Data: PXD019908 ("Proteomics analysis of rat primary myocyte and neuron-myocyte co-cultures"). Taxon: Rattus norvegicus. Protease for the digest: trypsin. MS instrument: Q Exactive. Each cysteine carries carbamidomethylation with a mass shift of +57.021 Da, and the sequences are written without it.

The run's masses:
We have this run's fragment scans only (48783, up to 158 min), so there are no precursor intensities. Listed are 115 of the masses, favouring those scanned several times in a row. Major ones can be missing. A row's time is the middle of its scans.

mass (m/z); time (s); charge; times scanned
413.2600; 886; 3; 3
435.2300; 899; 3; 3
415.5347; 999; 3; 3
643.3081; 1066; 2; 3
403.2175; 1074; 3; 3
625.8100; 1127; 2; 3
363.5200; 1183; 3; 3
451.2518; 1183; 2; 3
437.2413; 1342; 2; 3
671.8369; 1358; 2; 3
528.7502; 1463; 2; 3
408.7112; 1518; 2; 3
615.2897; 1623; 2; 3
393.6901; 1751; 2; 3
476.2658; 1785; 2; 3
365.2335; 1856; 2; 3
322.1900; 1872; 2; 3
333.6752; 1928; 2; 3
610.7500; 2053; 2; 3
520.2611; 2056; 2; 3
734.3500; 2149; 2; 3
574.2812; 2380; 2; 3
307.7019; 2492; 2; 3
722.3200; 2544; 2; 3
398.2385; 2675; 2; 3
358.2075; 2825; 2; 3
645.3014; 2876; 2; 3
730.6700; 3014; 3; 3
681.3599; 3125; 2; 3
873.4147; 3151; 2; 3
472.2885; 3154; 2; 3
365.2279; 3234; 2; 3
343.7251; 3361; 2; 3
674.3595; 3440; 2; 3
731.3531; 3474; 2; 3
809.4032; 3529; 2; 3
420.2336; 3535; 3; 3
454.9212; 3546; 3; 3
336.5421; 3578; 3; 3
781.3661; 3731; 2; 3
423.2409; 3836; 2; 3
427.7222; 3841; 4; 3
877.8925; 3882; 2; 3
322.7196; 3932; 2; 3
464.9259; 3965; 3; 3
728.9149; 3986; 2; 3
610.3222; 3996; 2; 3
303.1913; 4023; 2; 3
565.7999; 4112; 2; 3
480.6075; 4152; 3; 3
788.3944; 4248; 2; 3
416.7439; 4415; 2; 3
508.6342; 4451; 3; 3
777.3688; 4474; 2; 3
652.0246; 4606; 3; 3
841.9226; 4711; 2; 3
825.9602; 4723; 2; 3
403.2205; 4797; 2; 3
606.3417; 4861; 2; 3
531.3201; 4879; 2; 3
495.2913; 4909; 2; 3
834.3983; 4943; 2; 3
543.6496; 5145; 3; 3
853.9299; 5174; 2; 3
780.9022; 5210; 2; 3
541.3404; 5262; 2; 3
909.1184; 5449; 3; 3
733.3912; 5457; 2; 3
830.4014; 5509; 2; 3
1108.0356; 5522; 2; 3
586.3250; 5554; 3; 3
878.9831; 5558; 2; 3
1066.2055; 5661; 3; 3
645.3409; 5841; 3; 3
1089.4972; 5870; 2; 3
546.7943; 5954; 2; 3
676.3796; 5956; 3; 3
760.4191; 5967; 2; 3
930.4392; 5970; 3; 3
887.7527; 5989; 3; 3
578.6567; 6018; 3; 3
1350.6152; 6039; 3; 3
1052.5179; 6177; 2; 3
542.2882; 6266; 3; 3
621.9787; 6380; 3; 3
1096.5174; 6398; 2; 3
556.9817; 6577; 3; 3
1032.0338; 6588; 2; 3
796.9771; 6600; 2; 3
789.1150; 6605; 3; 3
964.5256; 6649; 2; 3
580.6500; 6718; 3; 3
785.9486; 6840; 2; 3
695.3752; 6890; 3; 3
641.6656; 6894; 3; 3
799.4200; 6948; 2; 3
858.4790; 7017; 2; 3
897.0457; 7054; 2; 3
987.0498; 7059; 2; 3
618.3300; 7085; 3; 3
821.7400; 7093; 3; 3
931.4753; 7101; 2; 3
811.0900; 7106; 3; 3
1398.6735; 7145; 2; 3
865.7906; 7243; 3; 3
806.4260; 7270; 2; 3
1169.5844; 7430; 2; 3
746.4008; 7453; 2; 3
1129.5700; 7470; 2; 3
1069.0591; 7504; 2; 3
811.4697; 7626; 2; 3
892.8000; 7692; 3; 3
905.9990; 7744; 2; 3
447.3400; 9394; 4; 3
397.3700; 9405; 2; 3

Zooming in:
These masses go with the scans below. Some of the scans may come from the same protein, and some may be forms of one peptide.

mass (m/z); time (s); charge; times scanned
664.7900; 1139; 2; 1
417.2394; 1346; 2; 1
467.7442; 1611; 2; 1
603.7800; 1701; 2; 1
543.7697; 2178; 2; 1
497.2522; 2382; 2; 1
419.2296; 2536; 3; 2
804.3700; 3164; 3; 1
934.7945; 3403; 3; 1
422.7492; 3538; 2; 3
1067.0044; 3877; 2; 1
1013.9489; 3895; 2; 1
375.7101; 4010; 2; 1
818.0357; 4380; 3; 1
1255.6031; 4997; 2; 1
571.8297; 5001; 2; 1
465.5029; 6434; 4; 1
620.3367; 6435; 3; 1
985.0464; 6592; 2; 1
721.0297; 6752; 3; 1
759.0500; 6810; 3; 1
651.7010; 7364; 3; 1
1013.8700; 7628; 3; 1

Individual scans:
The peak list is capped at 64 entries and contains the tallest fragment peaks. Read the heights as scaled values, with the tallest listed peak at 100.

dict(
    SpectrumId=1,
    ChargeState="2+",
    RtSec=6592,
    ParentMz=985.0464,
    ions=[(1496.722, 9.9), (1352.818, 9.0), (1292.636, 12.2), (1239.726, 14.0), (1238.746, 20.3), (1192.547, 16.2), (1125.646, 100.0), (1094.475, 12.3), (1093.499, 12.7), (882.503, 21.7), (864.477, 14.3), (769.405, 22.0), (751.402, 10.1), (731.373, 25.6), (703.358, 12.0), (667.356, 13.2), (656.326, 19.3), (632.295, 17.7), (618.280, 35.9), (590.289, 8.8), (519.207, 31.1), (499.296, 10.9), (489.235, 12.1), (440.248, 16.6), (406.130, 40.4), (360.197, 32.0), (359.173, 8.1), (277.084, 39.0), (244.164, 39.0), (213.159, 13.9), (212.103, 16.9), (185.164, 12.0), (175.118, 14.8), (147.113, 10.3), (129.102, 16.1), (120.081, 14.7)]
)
Fragment assignments:
- 147.113: y1 +K
- 244.164: y2 +P
- 1125.646: y10
- 1238.746: y11 +L
- 213.159: b2 +LV
- 360.197: b3 +M[Oxidation]
- 489.235: b4 +E
- 618.280: b5 +E
- 731.373: b6 +L
- 129.102: y1-H2O
- 185.164: a2
- 590.289: a5
- 277.084: internal M[Oxidation]E
- 406.130: internal M[Oxidation]EE
- 440.248: internal PTLQ
- 656.326: internal PTLQTD
Potential peptides:
#1 LVM[Oxidation]EELLPTLQTDLLPK: high
Protein: Protein Niban 1 (Niban1, Q9ESN0)

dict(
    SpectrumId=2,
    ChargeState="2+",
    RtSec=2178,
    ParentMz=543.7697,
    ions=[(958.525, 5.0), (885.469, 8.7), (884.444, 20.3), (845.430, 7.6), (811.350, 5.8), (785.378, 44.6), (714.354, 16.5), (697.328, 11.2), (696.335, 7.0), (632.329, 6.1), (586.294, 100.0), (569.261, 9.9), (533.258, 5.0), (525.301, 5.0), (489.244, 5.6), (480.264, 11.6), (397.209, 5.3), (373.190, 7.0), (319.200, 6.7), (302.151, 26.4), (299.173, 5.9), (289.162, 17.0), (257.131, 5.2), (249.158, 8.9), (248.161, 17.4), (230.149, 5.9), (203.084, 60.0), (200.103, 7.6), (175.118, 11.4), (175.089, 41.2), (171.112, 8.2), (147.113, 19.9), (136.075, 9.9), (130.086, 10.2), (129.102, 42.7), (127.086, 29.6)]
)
Fragment assignments:
- 175.118: y1 +R
- 289.162: y2 +N
- 489.244: y4 +AE
- 586.294: y5 +P
- 714.354: y6 +Q
- 785.378: y7 +A
- 884.444: y8 +V
- 203.084: b2 +AM
- 302.151: b3 +V
- 373.190: b4 +A
- 569.261: y5-NH3
- 696.335: y6-H2O
- 697.328: y6-NH3
- 175.089: a2
- 171.112: internal VA
- 200.103: internal AQ
- 299.173: internal VAQ
Potential peptides:
#1 AMVAQPAENR: high
Protein: Protein Niban 1 (Niban1, Q9ESN0)

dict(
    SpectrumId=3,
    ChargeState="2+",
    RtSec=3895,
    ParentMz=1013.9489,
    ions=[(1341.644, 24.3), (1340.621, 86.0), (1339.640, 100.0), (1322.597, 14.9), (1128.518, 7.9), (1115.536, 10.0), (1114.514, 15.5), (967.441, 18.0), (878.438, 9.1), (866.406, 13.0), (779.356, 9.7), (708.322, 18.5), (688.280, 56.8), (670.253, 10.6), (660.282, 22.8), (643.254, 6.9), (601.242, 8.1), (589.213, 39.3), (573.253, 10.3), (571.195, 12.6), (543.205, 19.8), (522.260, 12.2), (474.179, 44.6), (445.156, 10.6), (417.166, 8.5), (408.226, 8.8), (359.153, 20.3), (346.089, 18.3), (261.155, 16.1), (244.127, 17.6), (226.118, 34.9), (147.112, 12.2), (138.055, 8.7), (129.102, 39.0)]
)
Fragment assignments:
- 147.112: y1 +K
- 261.155: y2 +N
- 408.226: y3 +F
- 522.260: y4 +N
- 708.322: y6 +GE
- 779.356: y7 +A
- 866.406: y8 +S
- 967.441: y9 +T
- 1114.514: y10 +F
- 1339.640: y12 +PQ
- 244.127: b2 +DK
- 359.153: b3 +D
- 474.179: b4 +D
- 589.213: b5 +D
- 688.280: b6 +V
- 660.282: b12++
- 129.102: y1-H2O
- 1322.597: y12-NH3
- 226.118: b2-H2O
- 571.195: b5-H2O
- 670.253: b6-H2O
- 346.089: internal DDD
- 445.156: internal DDDV
Potential peptides:
#1 DKDDDVPQFTSAGENFNK: high
Protein: Cytosol aminopeptidase (Lap3, Q68FS4)

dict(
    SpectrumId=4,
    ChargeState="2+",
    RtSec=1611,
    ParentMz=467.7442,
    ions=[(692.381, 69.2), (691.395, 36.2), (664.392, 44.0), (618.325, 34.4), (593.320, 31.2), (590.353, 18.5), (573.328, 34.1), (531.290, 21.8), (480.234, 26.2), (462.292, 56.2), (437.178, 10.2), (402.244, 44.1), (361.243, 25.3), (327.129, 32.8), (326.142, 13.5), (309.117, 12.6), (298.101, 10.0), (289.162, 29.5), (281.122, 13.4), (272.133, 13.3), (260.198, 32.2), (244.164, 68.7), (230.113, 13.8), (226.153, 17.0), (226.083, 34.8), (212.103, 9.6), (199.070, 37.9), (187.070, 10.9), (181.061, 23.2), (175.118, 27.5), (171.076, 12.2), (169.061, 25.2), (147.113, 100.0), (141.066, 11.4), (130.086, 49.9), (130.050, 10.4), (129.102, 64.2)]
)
Fragment assignments:
- 147.113: y1 +K
- 260.198: y2 +I
- 361.243: y3 +T
- 462.292: y4 +T
- 590.353: y5 +Q
- 691.395: y6 +T
- 129.102: y1-H2O
- 130.086: y1-NH3
- 573.328: y5-NH3
- 226.083: b2-H2O
- 327.129: b3-H2O
Potential peptides:
#1 ENTQTTIK: high
Protein: Heterogeneous nuclear ribonucleoprotein K (Hnrnpk, P61980)

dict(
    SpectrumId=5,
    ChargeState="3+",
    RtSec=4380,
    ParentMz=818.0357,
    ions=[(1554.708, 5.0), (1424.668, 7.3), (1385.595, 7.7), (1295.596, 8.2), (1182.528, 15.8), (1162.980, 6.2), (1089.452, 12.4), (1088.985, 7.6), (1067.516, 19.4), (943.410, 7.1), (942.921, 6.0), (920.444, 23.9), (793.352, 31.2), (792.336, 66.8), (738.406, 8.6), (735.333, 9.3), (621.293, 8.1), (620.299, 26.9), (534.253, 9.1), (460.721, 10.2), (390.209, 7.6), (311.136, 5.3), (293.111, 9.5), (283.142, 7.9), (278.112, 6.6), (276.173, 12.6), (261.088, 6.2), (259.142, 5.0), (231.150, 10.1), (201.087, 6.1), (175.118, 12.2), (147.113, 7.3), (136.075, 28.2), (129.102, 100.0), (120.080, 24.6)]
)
Fragment assignments:
- 175.118: y1 +R
- 390.209: y3 +QS
- 620.299: y5 +TE
- 735.333: y6 +D
- 792.336: y7 +G
- 920.444: y8 +K
- 460.721: y8++
- 1067.516: y9 +F
- 534.253: y9++
- 1182.528: y10 +D
- 1424.668: y12 +EL
- 942.921: y16++
- 1088.985: y18++ +YE
- 276.173: b2 +KF
- 1385.595: b11
- 259.142: b2-NH3
- 621.293: b5-H2O
- 201.087: internal EA
- 293.111: internal YE
- 120.080: imm. F
- 136.075: imm. Y
Potential peptides:
#1 KFYEAEMEELDFKGDTEQSR: high
Protein: Serpin B6 (Serpinb6a, A0ABK0LM84)

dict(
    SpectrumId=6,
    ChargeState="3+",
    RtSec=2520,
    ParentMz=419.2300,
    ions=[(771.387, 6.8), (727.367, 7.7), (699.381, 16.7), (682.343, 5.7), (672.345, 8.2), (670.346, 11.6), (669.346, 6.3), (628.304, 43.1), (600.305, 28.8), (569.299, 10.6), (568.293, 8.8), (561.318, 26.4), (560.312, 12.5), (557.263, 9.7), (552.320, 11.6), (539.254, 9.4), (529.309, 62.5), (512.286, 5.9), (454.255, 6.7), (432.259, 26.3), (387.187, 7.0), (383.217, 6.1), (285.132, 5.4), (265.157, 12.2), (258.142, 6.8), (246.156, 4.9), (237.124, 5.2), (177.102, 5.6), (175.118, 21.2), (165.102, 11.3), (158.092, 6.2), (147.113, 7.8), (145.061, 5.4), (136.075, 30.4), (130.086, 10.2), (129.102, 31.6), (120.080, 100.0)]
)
Fragment assignments:
- 175.118: y1 +R
- 432.259: y4 +GSL
- 529.309: y5 +P
- 265.157: y5++
- 557.263: b5
- 628.304: b6 +A
- 727.367: b7 +V
- 158.092: y1-NH3
- 512.286: y5-NH3
- 539.254: b5-H2O
- 600.305: a6
- 699.381: a7
- 258.142: internal SAV
Potential peptides:
#1 RPESSAVPGSLR: fairly high
Protein: Protein Niban 1 (Niban1, Q9ESN0)

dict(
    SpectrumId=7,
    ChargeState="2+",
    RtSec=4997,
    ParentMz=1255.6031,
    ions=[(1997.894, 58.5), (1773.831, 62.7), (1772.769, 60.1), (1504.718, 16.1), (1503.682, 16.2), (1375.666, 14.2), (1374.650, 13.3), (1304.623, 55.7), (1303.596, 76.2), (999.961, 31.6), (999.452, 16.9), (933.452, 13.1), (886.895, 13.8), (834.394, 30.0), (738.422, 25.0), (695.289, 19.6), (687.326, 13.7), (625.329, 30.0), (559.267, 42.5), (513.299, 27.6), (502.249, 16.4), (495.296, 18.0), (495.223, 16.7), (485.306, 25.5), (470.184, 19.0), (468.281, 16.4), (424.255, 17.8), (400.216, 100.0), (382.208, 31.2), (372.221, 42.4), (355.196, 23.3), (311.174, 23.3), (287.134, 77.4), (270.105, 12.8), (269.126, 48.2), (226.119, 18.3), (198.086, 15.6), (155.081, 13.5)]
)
Fragment assignments:
- 502.249: y4
- 559.267: y5 +G
- 687.326: y6 +Q
- 834.394: y7 +F
- 933.452: y8 +V
- 1303.596: y12
- 1374.650: y13 +A
- 1503.682: y14 +E
- 1772.769: y17 +PGD
- 886.895: y17++
- 1997.894: y20 +PGA
- 999.452: y20++
- 287.134: b4
- 400.216: b5 +I
- 513.299: b6 +L
- 1304.623: b15
- 198.086: b3-H2O
- 269.126: b4-H2O
- 382.208: b5-H2O
- 495.296: b6-H2O
- 372.221: a5
- 485.306: a6
- 155.081: internal PG
- 226.119: internal PGA
- 270.105: internal PGD
- 470.184: internal PGDEA
- 999.961: y20++ M+1
Potential peptides:
#1 GASAILPGAPGDEAPGSEVFQGPEEK: high
Protein: Protein Niban 1 (Niban1, Q9ESN0)

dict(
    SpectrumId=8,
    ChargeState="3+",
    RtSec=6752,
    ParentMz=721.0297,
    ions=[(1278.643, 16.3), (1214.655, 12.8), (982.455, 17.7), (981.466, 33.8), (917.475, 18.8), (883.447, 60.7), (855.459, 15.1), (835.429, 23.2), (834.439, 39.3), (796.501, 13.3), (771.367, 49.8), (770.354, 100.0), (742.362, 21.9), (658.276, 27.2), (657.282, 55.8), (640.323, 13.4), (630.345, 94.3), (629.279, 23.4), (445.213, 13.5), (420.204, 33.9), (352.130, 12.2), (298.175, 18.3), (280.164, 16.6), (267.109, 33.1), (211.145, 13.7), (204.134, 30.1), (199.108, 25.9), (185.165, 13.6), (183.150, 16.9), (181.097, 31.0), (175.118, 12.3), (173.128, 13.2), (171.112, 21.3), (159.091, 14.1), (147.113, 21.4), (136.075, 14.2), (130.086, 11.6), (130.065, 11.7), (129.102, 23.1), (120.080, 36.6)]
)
Fragment assignments: no assignments
Potential peptides: none found

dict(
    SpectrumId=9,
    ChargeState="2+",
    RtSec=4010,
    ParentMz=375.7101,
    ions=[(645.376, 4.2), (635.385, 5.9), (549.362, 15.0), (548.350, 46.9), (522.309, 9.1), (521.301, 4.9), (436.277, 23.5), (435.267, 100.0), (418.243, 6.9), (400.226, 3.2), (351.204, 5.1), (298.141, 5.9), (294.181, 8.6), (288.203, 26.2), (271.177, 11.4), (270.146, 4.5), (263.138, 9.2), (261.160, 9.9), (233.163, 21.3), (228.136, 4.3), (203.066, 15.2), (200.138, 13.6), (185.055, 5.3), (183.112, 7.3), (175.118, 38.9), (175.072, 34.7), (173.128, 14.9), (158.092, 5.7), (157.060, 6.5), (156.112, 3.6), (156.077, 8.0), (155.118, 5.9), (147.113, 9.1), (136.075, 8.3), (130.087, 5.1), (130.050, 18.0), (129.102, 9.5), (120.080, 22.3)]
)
Fragment assignments:
- 147.113: y1 +K
- 294.181: y2 +F
- 351.204: y3 +G
- 200.138: b2 +KA
- 271.177: b3 +A
- 400.226: b4 +E
- 129.102: y1-H2O
- 130.087: y1-NH3
- 183.112: b2-NH3
- 120.080: imm. F
Potential peptides:
#1 KAAEGFK: high
Protein: Protein disulfide-isomerase (P4hb, P04785)

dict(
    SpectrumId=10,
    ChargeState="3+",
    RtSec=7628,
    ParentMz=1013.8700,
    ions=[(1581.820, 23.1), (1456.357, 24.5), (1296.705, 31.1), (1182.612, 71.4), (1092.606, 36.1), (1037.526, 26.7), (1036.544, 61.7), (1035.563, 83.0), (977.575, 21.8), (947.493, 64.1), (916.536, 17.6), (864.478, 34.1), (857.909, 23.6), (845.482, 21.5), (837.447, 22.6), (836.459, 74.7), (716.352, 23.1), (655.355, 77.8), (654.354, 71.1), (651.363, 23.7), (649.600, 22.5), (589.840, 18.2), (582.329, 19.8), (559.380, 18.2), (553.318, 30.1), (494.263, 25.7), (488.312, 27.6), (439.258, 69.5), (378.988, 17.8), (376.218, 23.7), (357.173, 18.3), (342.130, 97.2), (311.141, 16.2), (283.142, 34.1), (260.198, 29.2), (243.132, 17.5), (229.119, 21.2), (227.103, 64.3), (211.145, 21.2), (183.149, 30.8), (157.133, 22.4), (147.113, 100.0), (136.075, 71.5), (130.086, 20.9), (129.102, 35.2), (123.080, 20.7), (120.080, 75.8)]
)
Fragment assignments: no assignments
Potential peptides: no peptide assigned

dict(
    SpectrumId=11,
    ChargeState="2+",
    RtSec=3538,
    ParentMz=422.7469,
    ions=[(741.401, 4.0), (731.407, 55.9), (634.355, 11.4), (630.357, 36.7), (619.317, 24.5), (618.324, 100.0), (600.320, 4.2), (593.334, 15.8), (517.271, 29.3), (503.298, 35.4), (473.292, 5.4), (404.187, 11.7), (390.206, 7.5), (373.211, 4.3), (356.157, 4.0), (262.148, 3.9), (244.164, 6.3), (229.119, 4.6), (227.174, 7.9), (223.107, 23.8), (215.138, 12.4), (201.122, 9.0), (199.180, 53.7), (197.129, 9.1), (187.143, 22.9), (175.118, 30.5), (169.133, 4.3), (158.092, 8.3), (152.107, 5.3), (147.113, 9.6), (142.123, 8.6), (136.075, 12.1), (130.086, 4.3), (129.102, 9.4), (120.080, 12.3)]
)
Fragment assignments:
- 175.118: y1 +R
- 262.148: y2 +S
- 390.206: y3 +Q
- 503.298: y4 +L
- 618.324: y5 +D
- 731.407: y6 +L
- 227.174: b2 +LL
- 158.092: y1-NH3
- 600.320: y5-H2O
- 199.180: a2
- 201.122: internal LD-CO
- 229.119: internal LD
Potential peptides:
#1 LLDLQSR: high
Protein: Protein Niban 1 (Niban1, Q9ESN0)

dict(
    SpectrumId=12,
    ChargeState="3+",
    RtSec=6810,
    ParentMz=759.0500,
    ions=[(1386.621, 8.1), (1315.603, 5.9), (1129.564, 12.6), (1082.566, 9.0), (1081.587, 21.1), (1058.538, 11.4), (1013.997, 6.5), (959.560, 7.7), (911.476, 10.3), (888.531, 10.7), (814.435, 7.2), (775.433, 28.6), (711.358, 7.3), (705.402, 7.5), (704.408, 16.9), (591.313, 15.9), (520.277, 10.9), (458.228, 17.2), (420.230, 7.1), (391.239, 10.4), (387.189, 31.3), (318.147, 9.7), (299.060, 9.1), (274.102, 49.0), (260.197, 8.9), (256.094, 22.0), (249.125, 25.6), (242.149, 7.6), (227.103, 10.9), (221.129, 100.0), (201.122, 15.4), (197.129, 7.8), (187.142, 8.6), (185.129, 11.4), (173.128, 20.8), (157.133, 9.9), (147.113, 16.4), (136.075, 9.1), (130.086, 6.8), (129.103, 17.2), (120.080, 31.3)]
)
Fragment assignments:
- 147.113: y1 +K
- 260.197: y2 +L
- 391.239: y3 +M
- 591.313: y5 +AE
- 704.408: y6 +I
- 775.433: y7 +A
- 888.531: y8 +I
- 959.560: y9 +A
- 249.125: b2 +TF
- 520.277: b5 +SLA
- 1315.603: b13
- 1386.621: b14 +A
- 129.103: y1-H2O
- 130.086: y1-NH3
- 318.147: b3-H2O
- 221.129: a2
- 157.133: internal LA-CO
- 173.128: internal SL-CO
- 185.129: internal LA
- 201.122: internal SL
- 120.080: imm. F
Potential peptides:
#1 TFSLANTHADDAAAIAIAEMLK at M+1: fairly high
Protein: Leiomodin-2 (Lmod2, A1A5Q0)

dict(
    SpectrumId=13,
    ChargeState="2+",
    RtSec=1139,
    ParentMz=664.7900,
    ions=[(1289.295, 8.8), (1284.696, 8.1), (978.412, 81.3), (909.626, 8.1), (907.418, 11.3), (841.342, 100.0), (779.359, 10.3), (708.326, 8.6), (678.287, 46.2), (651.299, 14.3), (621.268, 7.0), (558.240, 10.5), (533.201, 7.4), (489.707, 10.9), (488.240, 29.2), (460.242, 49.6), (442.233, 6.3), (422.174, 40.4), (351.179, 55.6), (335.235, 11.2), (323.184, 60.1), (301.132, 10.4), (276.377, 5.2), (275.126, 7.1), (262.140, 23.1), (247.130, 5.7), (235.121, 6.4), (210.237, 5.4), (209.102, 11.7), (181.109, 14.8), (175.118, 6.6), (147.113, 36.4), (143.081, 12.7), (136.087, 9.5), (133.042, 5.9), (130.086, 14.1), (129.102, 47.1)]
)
Fragment assignments:
- 147.113: y1 +K
- 262.140: y2 +D
- 422.174: y3 +C
- 621.268: y5 +AQ
- 678.287: y6 +G
- 841.342: y7 +Y
- 978.412: y8 +H
- 489.707: y8++
- 558.240: y9++ +H
- 143.081: b2 +AA
- 351.179: b4 +AH
- 488.240: b5 +H
- 651.299: b6 +Y
- 708.326: b7 +G
- 779.359: b8 +A
- 907.418: b9 +Q
- 129.102: y1-H2O
- 130.086: y1-NH3
- 533.201: y4-NH3
- 323.184: a4
- 460.242: a5
- 181.109: internal AH-CO
- 209.102: internal AH
- 247.130: internal HH-CO
- 275.126: internal HH
- 301.132: internal HY
- 133.042: imm. C(cam)
Potential peptides:
#1 AAAHHYGAQCDK: high
Protein: NADH dehydrogenase [ubiquinone] 1 alpha subcomplex subunit 8 (Ndufa8, F7EXQ7)

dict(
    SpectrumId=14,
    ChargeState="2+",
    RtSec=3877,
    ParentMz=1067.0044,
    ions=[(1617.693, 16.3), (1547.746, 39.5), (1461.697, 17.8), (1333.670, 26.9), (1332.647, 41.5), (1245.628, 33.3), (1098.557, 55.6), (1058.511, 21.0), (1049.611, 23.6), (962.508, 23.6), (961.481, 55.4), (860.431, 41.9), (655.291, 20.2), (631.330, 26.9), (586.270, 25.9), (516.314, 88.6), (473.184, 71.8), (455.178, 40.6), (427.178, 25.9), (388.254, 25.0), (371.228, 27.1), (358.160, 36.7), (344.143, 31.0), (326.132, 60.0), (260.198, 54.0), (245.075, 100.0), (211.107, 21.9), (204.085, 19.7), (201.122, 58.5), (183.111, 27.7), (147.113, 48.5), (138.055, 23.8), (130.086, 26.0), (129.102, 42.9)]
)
Fragment assignments:
- 147.113: y1 +K
- 260.198: y2 +L
- 388.254: y3 +Q
- 516.314: y5 +GA
- 631.330: y6 +D
- 860.431: y8 +TQ
- 961.481: y9 +T
- 1098.557: y10 +H
- 1245.628: y11 +F
- 1332.647: y12 +S
- 1547.746: y14 +SQ
- 344.143: b3 +EVD
- 473.184: b4 +E
- 586.270: b5 +L
- 1617.693: b14
- 129.102: y1-H2O
- 130.086: y1-NH3
- 371.228: y3-NH3
- 211.107: b2-H2O
- 326.132: b3-H2O
- 455.178: b4-H2O
- 655.291: b6-H2O
- 201.122: a2
- 1058.511: precursor-NH3++
- 245.075: internal DE
- 358.160: internal DEL
Potential peptides:
#1 EVDELSQSFHTTQDGAQLK: high
Protein: Protein Niban 1 (Niban1, Q9ESN0)

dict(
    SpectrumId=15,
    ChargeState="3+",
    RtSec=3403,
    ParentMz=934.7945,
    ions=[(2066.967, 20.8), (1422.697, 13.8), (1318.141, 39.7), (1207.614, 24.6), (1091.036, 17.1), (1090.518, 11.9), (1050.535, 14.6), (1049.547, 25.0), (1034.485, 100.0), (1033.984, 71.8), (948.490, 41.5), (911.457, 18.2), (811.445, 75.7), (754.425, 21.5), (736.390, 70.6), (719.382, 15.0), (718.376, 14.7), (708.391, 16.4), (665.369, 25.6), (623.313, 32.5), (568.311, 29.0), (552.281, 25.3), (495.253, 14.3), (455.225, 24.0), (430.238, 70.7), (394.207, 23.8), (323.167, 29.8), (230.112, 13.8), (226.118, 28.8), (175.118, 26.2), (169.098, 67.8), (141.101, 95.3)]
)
Fragment assignments:
- 175.118: y1 +R
- 430.238: y4 +PGT
- 754.425: y8
- 811.445: y9 +G
- 948.490: y10 +H
- 1049.547: y11 +T
- 1207.614: y13 +SA
- 1422.697: y16 +GSA
- 2066.967: y24
- 1033.984: y24++
- 1090.518: y25++ +L
- 169.098: b2 +AP
- 394.207: b4 +PQ
- 495.253: b5 +T
- 623.313: b6 +Q
- 736.390: b7 +L
- 552.281: y12-NH3++
- 718.376: b7-H2O
- 719.382: b7-NH3
- 141.101: a2
- 226.118: internal PQ
- 230.112: internal QT
- 323.167: internal PPQ
- 455.225: internal PQTQ
- 1034.485: y24++ M+1
Potential peptides:
#1 APPQTQLPSGASSGTGSASATHGGGPLPGTR: fairly high
Protein: Large proline-rich protein BAG6 (Bag6, Q6MG49)

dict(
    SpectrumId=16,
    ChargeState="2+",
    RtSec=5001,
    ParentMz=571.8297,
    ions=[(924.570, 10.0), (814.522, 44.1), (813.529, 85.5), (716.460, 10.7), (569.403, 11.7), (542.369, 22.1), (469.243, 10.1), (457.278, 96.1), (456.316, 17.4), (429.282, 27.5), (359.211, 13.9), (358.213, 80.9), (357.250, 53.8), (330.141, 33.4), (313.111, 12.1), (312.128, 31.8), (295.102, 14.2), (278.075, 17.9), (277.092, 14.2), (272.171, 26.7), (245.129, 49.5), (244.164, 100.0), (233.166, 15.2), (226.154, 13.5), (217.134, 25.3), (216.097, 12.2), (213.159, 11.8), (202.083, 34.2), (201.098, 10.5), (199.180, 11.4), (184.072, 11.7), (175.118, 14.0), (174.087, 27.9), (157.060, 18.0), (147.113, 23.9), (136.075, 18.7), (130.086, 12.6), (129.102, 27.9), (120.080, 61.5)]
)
Fragment assignments:
- 147.113: y1 +K
- 244.164: y2 +P
- 357.250: y3 +L
- 456.316: y4 +V
- 569.403: y5 +L
- 716.460: y6 +F
- 813.529: y7 +P
- 202.083: b2 +NS
- 330.141: b3 +Q
- 129.102: y1-H2O
- 130.086: y1-NH3
- 226.154: y2-H2O
- 924.570: y8-NH3
- 184.072: b2-H2O
- 312.128: b3-H2O
- 313.111: b3-NH3
- 174.087: a2
- 213.159: internal LV
- 216.097: internal SQ
- 217.134: internal PF-CO
- 245.129: internal PF
- 358.213: internal PFL
- 457.278: internal PFLV
- 120.080: imm. F
Potential peptides:
#1 NSQPFLVLPK: high
Protein: Protein Niban 1 (Niban1, Q9ESN0)

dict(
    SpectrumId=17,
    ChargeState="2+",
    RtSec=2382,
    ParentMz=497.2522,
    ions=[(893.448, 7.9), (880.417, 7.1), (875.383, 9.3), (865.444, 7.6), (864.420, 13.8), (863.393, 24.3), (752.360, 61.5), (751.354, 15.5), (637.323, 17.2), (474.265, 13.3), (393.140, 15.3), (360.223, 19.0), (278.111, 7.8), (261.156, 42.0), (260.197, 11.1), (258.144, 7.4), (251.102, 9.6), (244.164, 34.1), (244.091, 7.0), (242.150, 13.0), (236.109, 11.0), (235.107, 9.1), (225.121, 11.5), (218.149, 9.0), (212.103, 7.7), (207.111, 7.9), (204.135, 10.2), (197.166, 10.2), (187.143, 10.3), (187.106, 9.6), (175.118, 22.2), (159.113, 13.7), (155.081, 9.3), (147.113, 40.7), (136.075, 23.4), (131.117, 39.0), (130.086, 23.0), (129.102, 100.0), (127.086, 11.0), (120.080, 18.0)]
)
Fragment assignments:
- 147.113: y1 +K
- 204.135: y2 +G
- 261.156: y3 +G
- 360.223: y4 +V
- 474.265: y5 +N
- 637.323: y6 +Y
- 752.360: y7 +D
- 880.417: y8 +Q
- 242.150: b2 +LQ
- 129.102: y1-H2O
- 130.086: y1-NH3
- 187.106: y2-NH3
- 863.393: y8-NH3
- 225.121: b2-NH3
- 244.091: internal QD
- 278.111: internal YN
- 393.140: internal DYN
- 136.075: imm. Y
Potential peptides:
#1 LQDYNVGGK: high
Protein: Large proline-rich protein BAG6 (Bag6, Q6MG49)

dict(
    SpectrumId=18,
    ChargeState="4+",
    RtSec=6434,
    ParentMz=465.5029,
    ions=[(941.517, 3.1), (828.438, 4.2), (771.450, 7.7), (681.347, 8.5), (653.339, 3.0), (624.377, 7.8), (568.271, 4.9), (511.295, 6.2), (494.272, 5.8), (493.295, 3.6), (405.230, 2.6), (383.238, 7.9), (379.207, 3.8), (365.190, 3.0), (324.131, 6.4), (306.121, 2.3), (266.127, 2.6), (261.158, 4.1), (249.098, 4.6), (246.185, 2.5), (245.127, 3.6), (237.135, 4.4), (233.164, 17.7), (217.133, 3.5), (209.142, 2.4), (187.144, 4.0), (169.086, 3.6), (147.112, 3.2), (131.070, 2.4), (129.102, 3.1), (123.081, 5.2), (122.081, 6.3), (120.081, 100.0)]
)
Fragment assignments:
- 147.112: y1 +K
- 246.185: y2 +V
- 383.238: y3 +H
- 511.295: y4 +Q
- 624.377: y5 +I
- 771.450: y6 +F
- 261.158: b2 +FL
- 129.102: y1-H2O
- 494.272: y4-NH3
- 233.164: a2
- 217.133: internal PF-CO
- 237.135: internal HV
- 245.127: internal PF
- 324.131: internal ADH
- 365.190: internal QHV
- 379.207: internal IQH
- 120.081: imm. F
Potential peptides:
#1 FLADHPFLFFIQHVK: high
Protein: Serpin B6 (Serpinb6a, A0ABK0LM84)

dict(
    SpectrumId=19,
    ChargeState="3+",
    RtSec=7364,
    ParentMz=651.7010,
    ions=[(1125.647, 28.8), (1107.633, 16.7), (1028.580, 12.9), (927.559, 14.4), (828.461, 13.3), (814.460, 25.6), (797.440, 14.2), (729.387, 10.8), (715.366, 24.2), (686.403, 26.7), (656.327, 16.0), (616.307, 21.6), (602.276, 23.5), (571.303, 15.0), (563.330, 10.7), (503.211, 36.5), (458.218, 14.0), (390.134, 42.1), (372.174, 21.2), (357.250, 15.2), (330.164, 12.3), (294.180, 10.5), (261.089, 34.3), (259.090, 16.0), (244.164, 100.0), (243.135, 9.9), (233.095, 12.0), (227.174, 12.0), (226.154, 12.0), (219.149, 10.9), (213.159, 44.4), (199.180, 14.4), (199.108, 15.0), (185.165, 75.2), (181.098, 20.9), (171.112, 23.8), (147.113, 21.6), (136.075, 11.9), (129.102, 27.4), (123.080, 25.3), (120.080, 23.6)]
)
Compared with scan 1, this peptide measures about 16.00 Da lighter. The peaks in common include scan 1's b2, y1, y2 and y10. Shifted by that mass: that scan's b5 to 602.276, b6 to 715.366.
Fragment assignments:
- 147.113: y1 +K
- 244.164: y2 +P
- 357.250: y3 +L
- 686.403: y6 +TDL
- 814.460: y7 +Q
- 927.559: y8 +L
- 1028.580: y9 +T
- 1125.647: y10 +P
- 563.330: y10++
- 213.159: b2 +LV
- 602.276: b5 +MEE
- 715.366: b6 +L
- 828.461: b7 +L
- 129.102: y1-H2O
- 226.154: y2-H2O
- 797.440: y7-NH3
- 1107.633: y10-H2O
- 185.165: a2
- 171.112: internal PT-CO
- 181.098: internal PT-H2O
- 199.108: internal PT
- 199.180: internal LL-CO
- 227.174: internal LL
- 233.095: internal ME-CO
- 259.090: internal EE
- 261.089: internal ME
- 330.164: internal TDL
- 372.174: internal EEL
- 390.134: internal MEE
- 503.211: internal MEEL
Potential peptides:
#1 LVMEELLPTLQTDLLPK: high
Protein: Protein Niban 1 (Niban1, Q9ESN0)

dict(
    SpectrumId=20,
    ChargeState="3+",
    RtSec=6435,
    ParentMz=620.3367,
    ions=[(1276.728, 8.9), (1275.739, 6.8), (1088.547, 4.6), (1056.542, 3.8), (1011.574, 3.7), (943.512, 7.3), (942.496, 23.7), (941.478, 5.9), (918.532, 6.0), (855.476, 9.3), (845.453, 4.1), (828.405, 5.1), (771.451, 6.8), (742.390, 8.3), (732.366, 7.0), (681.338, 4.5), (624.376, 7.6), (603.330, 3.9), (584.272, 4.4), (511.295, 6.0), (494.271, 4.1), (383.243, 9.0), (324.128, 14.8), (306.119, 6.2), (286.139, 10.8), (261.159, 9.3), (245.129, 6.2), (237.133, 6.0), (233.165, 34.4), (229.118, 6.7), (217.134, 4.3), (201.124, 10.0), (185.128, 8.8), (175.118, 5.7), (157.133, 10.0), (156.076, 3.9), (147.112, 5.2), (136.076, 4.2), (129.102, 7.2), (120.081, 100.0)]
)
Same neutral mass as scan 18, at another charge and at about the same time. Recurring here: that scan's b2, y1, y3, y4, y5 and y6.
Fragment assignments:
- 147.112: y1 +K
- 383.243: y3 +HV
- 511.295: y4 +Q
- 624.376: y5 +I
- 771.451: y6 +F
- 918.532: y7 +F
- 1275.739: y10 +PFL
- 261.159: b2 +FL
- 584.272: b5 +ADH
- 681.338: b6 +P
- 828.405: b7 +F
- 941.478: b8 +L
- 1088.547: b9 +F
- 129.102: y1-H2O
- 494.271: y4-NH3
- 233.165: a2
- 157.133: internal LA-CO
- 185.128: internal LA
- 217.134: internal PF-CO
- 237.133: internal HV
- 245.129: internal PF
- 324.128: internal ADH
- 120.081: imm. F
Potential peptides:
#1 FLADHPFLFFIQHVK: high
Protein: Serpin B6 (Serpinb6a, A0ABK0LM84)

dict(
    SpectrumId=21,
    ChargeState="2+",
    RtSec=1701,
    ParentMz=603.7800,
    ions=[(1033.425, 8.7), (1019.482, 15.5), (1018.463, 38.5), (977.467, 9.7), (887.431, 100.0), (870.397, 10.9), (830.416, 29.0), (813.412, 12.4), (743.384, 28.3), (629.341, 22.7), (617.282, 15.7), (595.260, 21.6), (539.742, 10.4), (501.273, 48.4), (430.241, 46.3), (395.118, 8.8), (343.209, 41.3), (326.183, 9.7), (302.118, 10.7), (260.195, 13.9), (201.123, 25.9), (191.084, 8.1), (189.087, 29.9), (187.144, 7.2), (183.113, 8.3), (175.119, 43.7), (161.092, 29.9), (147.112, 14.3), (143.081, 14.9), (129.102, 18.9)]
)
Fragment assignments:
- 175.119: y1 +R
- 343.209: y3 +PA
- 430.241: y4 +S
- 501.273: y5 +A
- 629.341: y6 +Q
- 743.384: y7 +N
- 830.416: y8 +S
- 887.431: y9 +G
- 1018.463: y10 +M
- 189.087: b2 +TS
- 326.183: y3-NH3
- 870.397: y9-NH3
- 302.118: b3-H2O
- 161.092: a2
- 595.260: precursor-NH3++
Potential peptides:
#1 TSMGSNQASPAR: high
Protein: Protein Niban 1 (Niban1, Q9ESN0)

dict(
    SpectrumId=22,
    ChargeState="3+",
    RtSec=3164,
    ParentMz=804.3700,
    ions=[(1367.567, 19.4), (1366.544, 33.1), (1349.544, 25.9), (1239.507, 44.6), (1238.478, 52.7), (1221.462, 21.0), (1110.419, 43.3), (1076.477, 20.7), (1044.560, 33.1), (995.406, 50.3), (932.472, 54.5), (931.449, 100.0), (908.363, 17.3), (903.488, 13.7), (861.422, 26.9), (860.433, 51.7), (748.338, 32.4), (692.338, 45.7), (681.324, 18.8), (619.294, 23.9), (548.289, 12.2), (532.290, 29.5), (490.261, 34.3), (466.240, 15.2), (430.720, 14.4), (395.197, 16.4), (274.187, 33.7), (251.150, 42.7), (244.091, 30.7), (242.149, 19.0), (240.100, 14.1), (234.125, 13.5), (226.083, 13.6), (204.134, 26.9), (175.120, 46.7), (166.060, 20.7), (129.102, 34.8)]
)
Fragment assignments:
- 175.120: y1 +R
- 274.187: y2 +V
- 490.261: y4 +SE
- 619.294: y5 +E
- 748.338: y6 +E
- 908.363: y7 +C
- 995.406: y8 +S
- 1110.419: y9 +D
- 1238.478: y10 +Q
- 1366.544: y11 +Q
- 251.150: b2 +IH
- 548.289: b5 +PEA
- 692.338: b7 +SG
- 395.197: b8++ +P
- 860.433: b9 +A
- 430.720: b9++
- 931.449: b10 +A
- 466.240: b10++
- 1044.560: b11 +I
- 1221.462: y10-NH3
- 1349.544: y11-NH3
- 242.149: internal IQ
- 244.091: internal QD
Potential peptides:
#1 IHPEASGPAAIQQDSCEESEVR at M+1: high
Protein: Protein Niban 1 (Niban1, Q9ESN0)

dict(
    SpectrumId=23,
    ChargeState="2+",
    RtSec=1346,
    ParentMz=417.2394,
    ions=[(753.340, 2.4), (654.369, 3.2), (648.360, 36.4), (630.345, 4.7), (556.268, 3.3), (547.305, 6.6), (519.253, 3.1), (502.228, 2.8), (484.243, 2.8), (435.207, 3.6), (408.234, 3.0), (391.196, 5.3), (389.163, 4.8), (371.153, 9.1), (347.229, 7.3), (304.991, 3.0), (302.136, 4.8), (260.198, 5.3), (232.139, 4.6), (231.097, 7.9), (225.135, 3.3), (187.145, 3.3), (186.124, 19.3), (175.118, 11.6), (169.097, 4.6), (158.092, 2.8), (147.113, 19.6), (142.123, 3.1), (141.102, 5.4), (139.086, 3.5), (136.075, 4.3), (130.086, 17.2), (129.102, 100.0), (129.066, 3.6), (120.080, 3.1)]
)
Fragment assignments:
- 147.113: y1 +K
- 260.198: y2 +I
- 347.229: y3 +S
- 547.305: y5 +EA
- 648.360: y6 +T
- 186.124: b2 +GK
- 129.102: y1-H2O
- 130.086: y1-NH3
- 630.345: y6-H2O
- 169.097: b2-NH3
- 556.268: b6-H2O
- 408.234: precursor-H2O++
- 302.136: internal TEA
Potential peptides:
#1 GKTEASIK: high
Protein: Protein Niban 1 (Niban1, Q9ESN0)

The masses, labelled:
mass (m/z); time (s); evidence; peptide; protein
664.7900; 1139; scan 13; AAAHHYGAQCDK; Ndufa8
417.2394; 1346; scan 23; GKTEASIK; Niban1
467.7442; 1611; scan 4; ENTQTTIK; Hnrnpk
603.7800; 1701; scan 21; TSMGSNQASPAR; Niban1
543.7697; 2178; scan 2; AMVAQPAENR; Niban1
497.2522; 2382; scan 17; LQDYNVGGK; Bag6
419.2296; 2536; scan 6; RPESSAVPGSLR; Niban1
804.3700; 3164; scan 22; IHPEASGPAAIQQDSCEESEVR at M+1; Niban1
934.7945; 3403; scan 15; APPQTQLPSGASSGTGSASATHGGGPLPGTR; Bag6
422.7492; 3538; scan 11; LLDLQSR; Niban1
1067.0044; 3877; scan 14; EVDELSQSFHTTQDGAQLK; Niban1
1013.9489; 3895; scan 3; DKDDDVPQFTSAGENFNK; Lap3
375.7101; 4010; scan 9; KAAEGFK; P4hb
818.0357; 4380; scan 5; KFYEAEMEELDFKGDTEQSR; Serpinb6a
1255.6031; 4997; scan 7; GASAILPGAPGDEAPGSEVFQGPEEK; Niban1
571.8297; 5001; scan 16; NSQPFLVLPK; Niban1
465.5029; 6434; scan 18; FLADHPFLFFIQHVK; Serpinb6a
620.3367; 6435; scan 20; FLADHPFLFFIQHVK; Serpinb6a
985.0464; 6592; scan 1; LVM[Oxidation]EELLPTLQTDLLPK; Niban1
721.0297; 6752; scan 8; unknown; -
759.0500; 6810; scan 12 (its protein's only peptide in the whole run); TFSLANTHADDAAAIAIAEMLK at M+1; Lmod2 (rests on one peptide)
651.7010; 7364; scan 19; LVMEELLPTLQTDLLPK; Niban1
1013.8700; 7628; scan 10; unknown; -

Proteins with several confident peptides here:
- Scans 1, 2, 6, 7, 11, 14, 16, 19, 21, 22 and 23: 10 peptides of Protein Niban 1 (Niban1, Q9ESN0). These scans cover residues 19-26, 150-159, 243-259, 328-337, 371-389, 419-425, 587-624, 699-710 and 754-775 of its 937 residues.
- Scans 5, 18 and 20: 2 peptides of Serpin B6 (Serpinb6a, A0ABK0LM84). These scans cover residues 178-197 and 416-430 of its 443 residues.
- Scans 15 and 17: 2 peptides of Large proline-rich protein BAG6 (Bag6, Q6MG49). These scans cover residues 72-80 and 88-118 of its 1146 residues.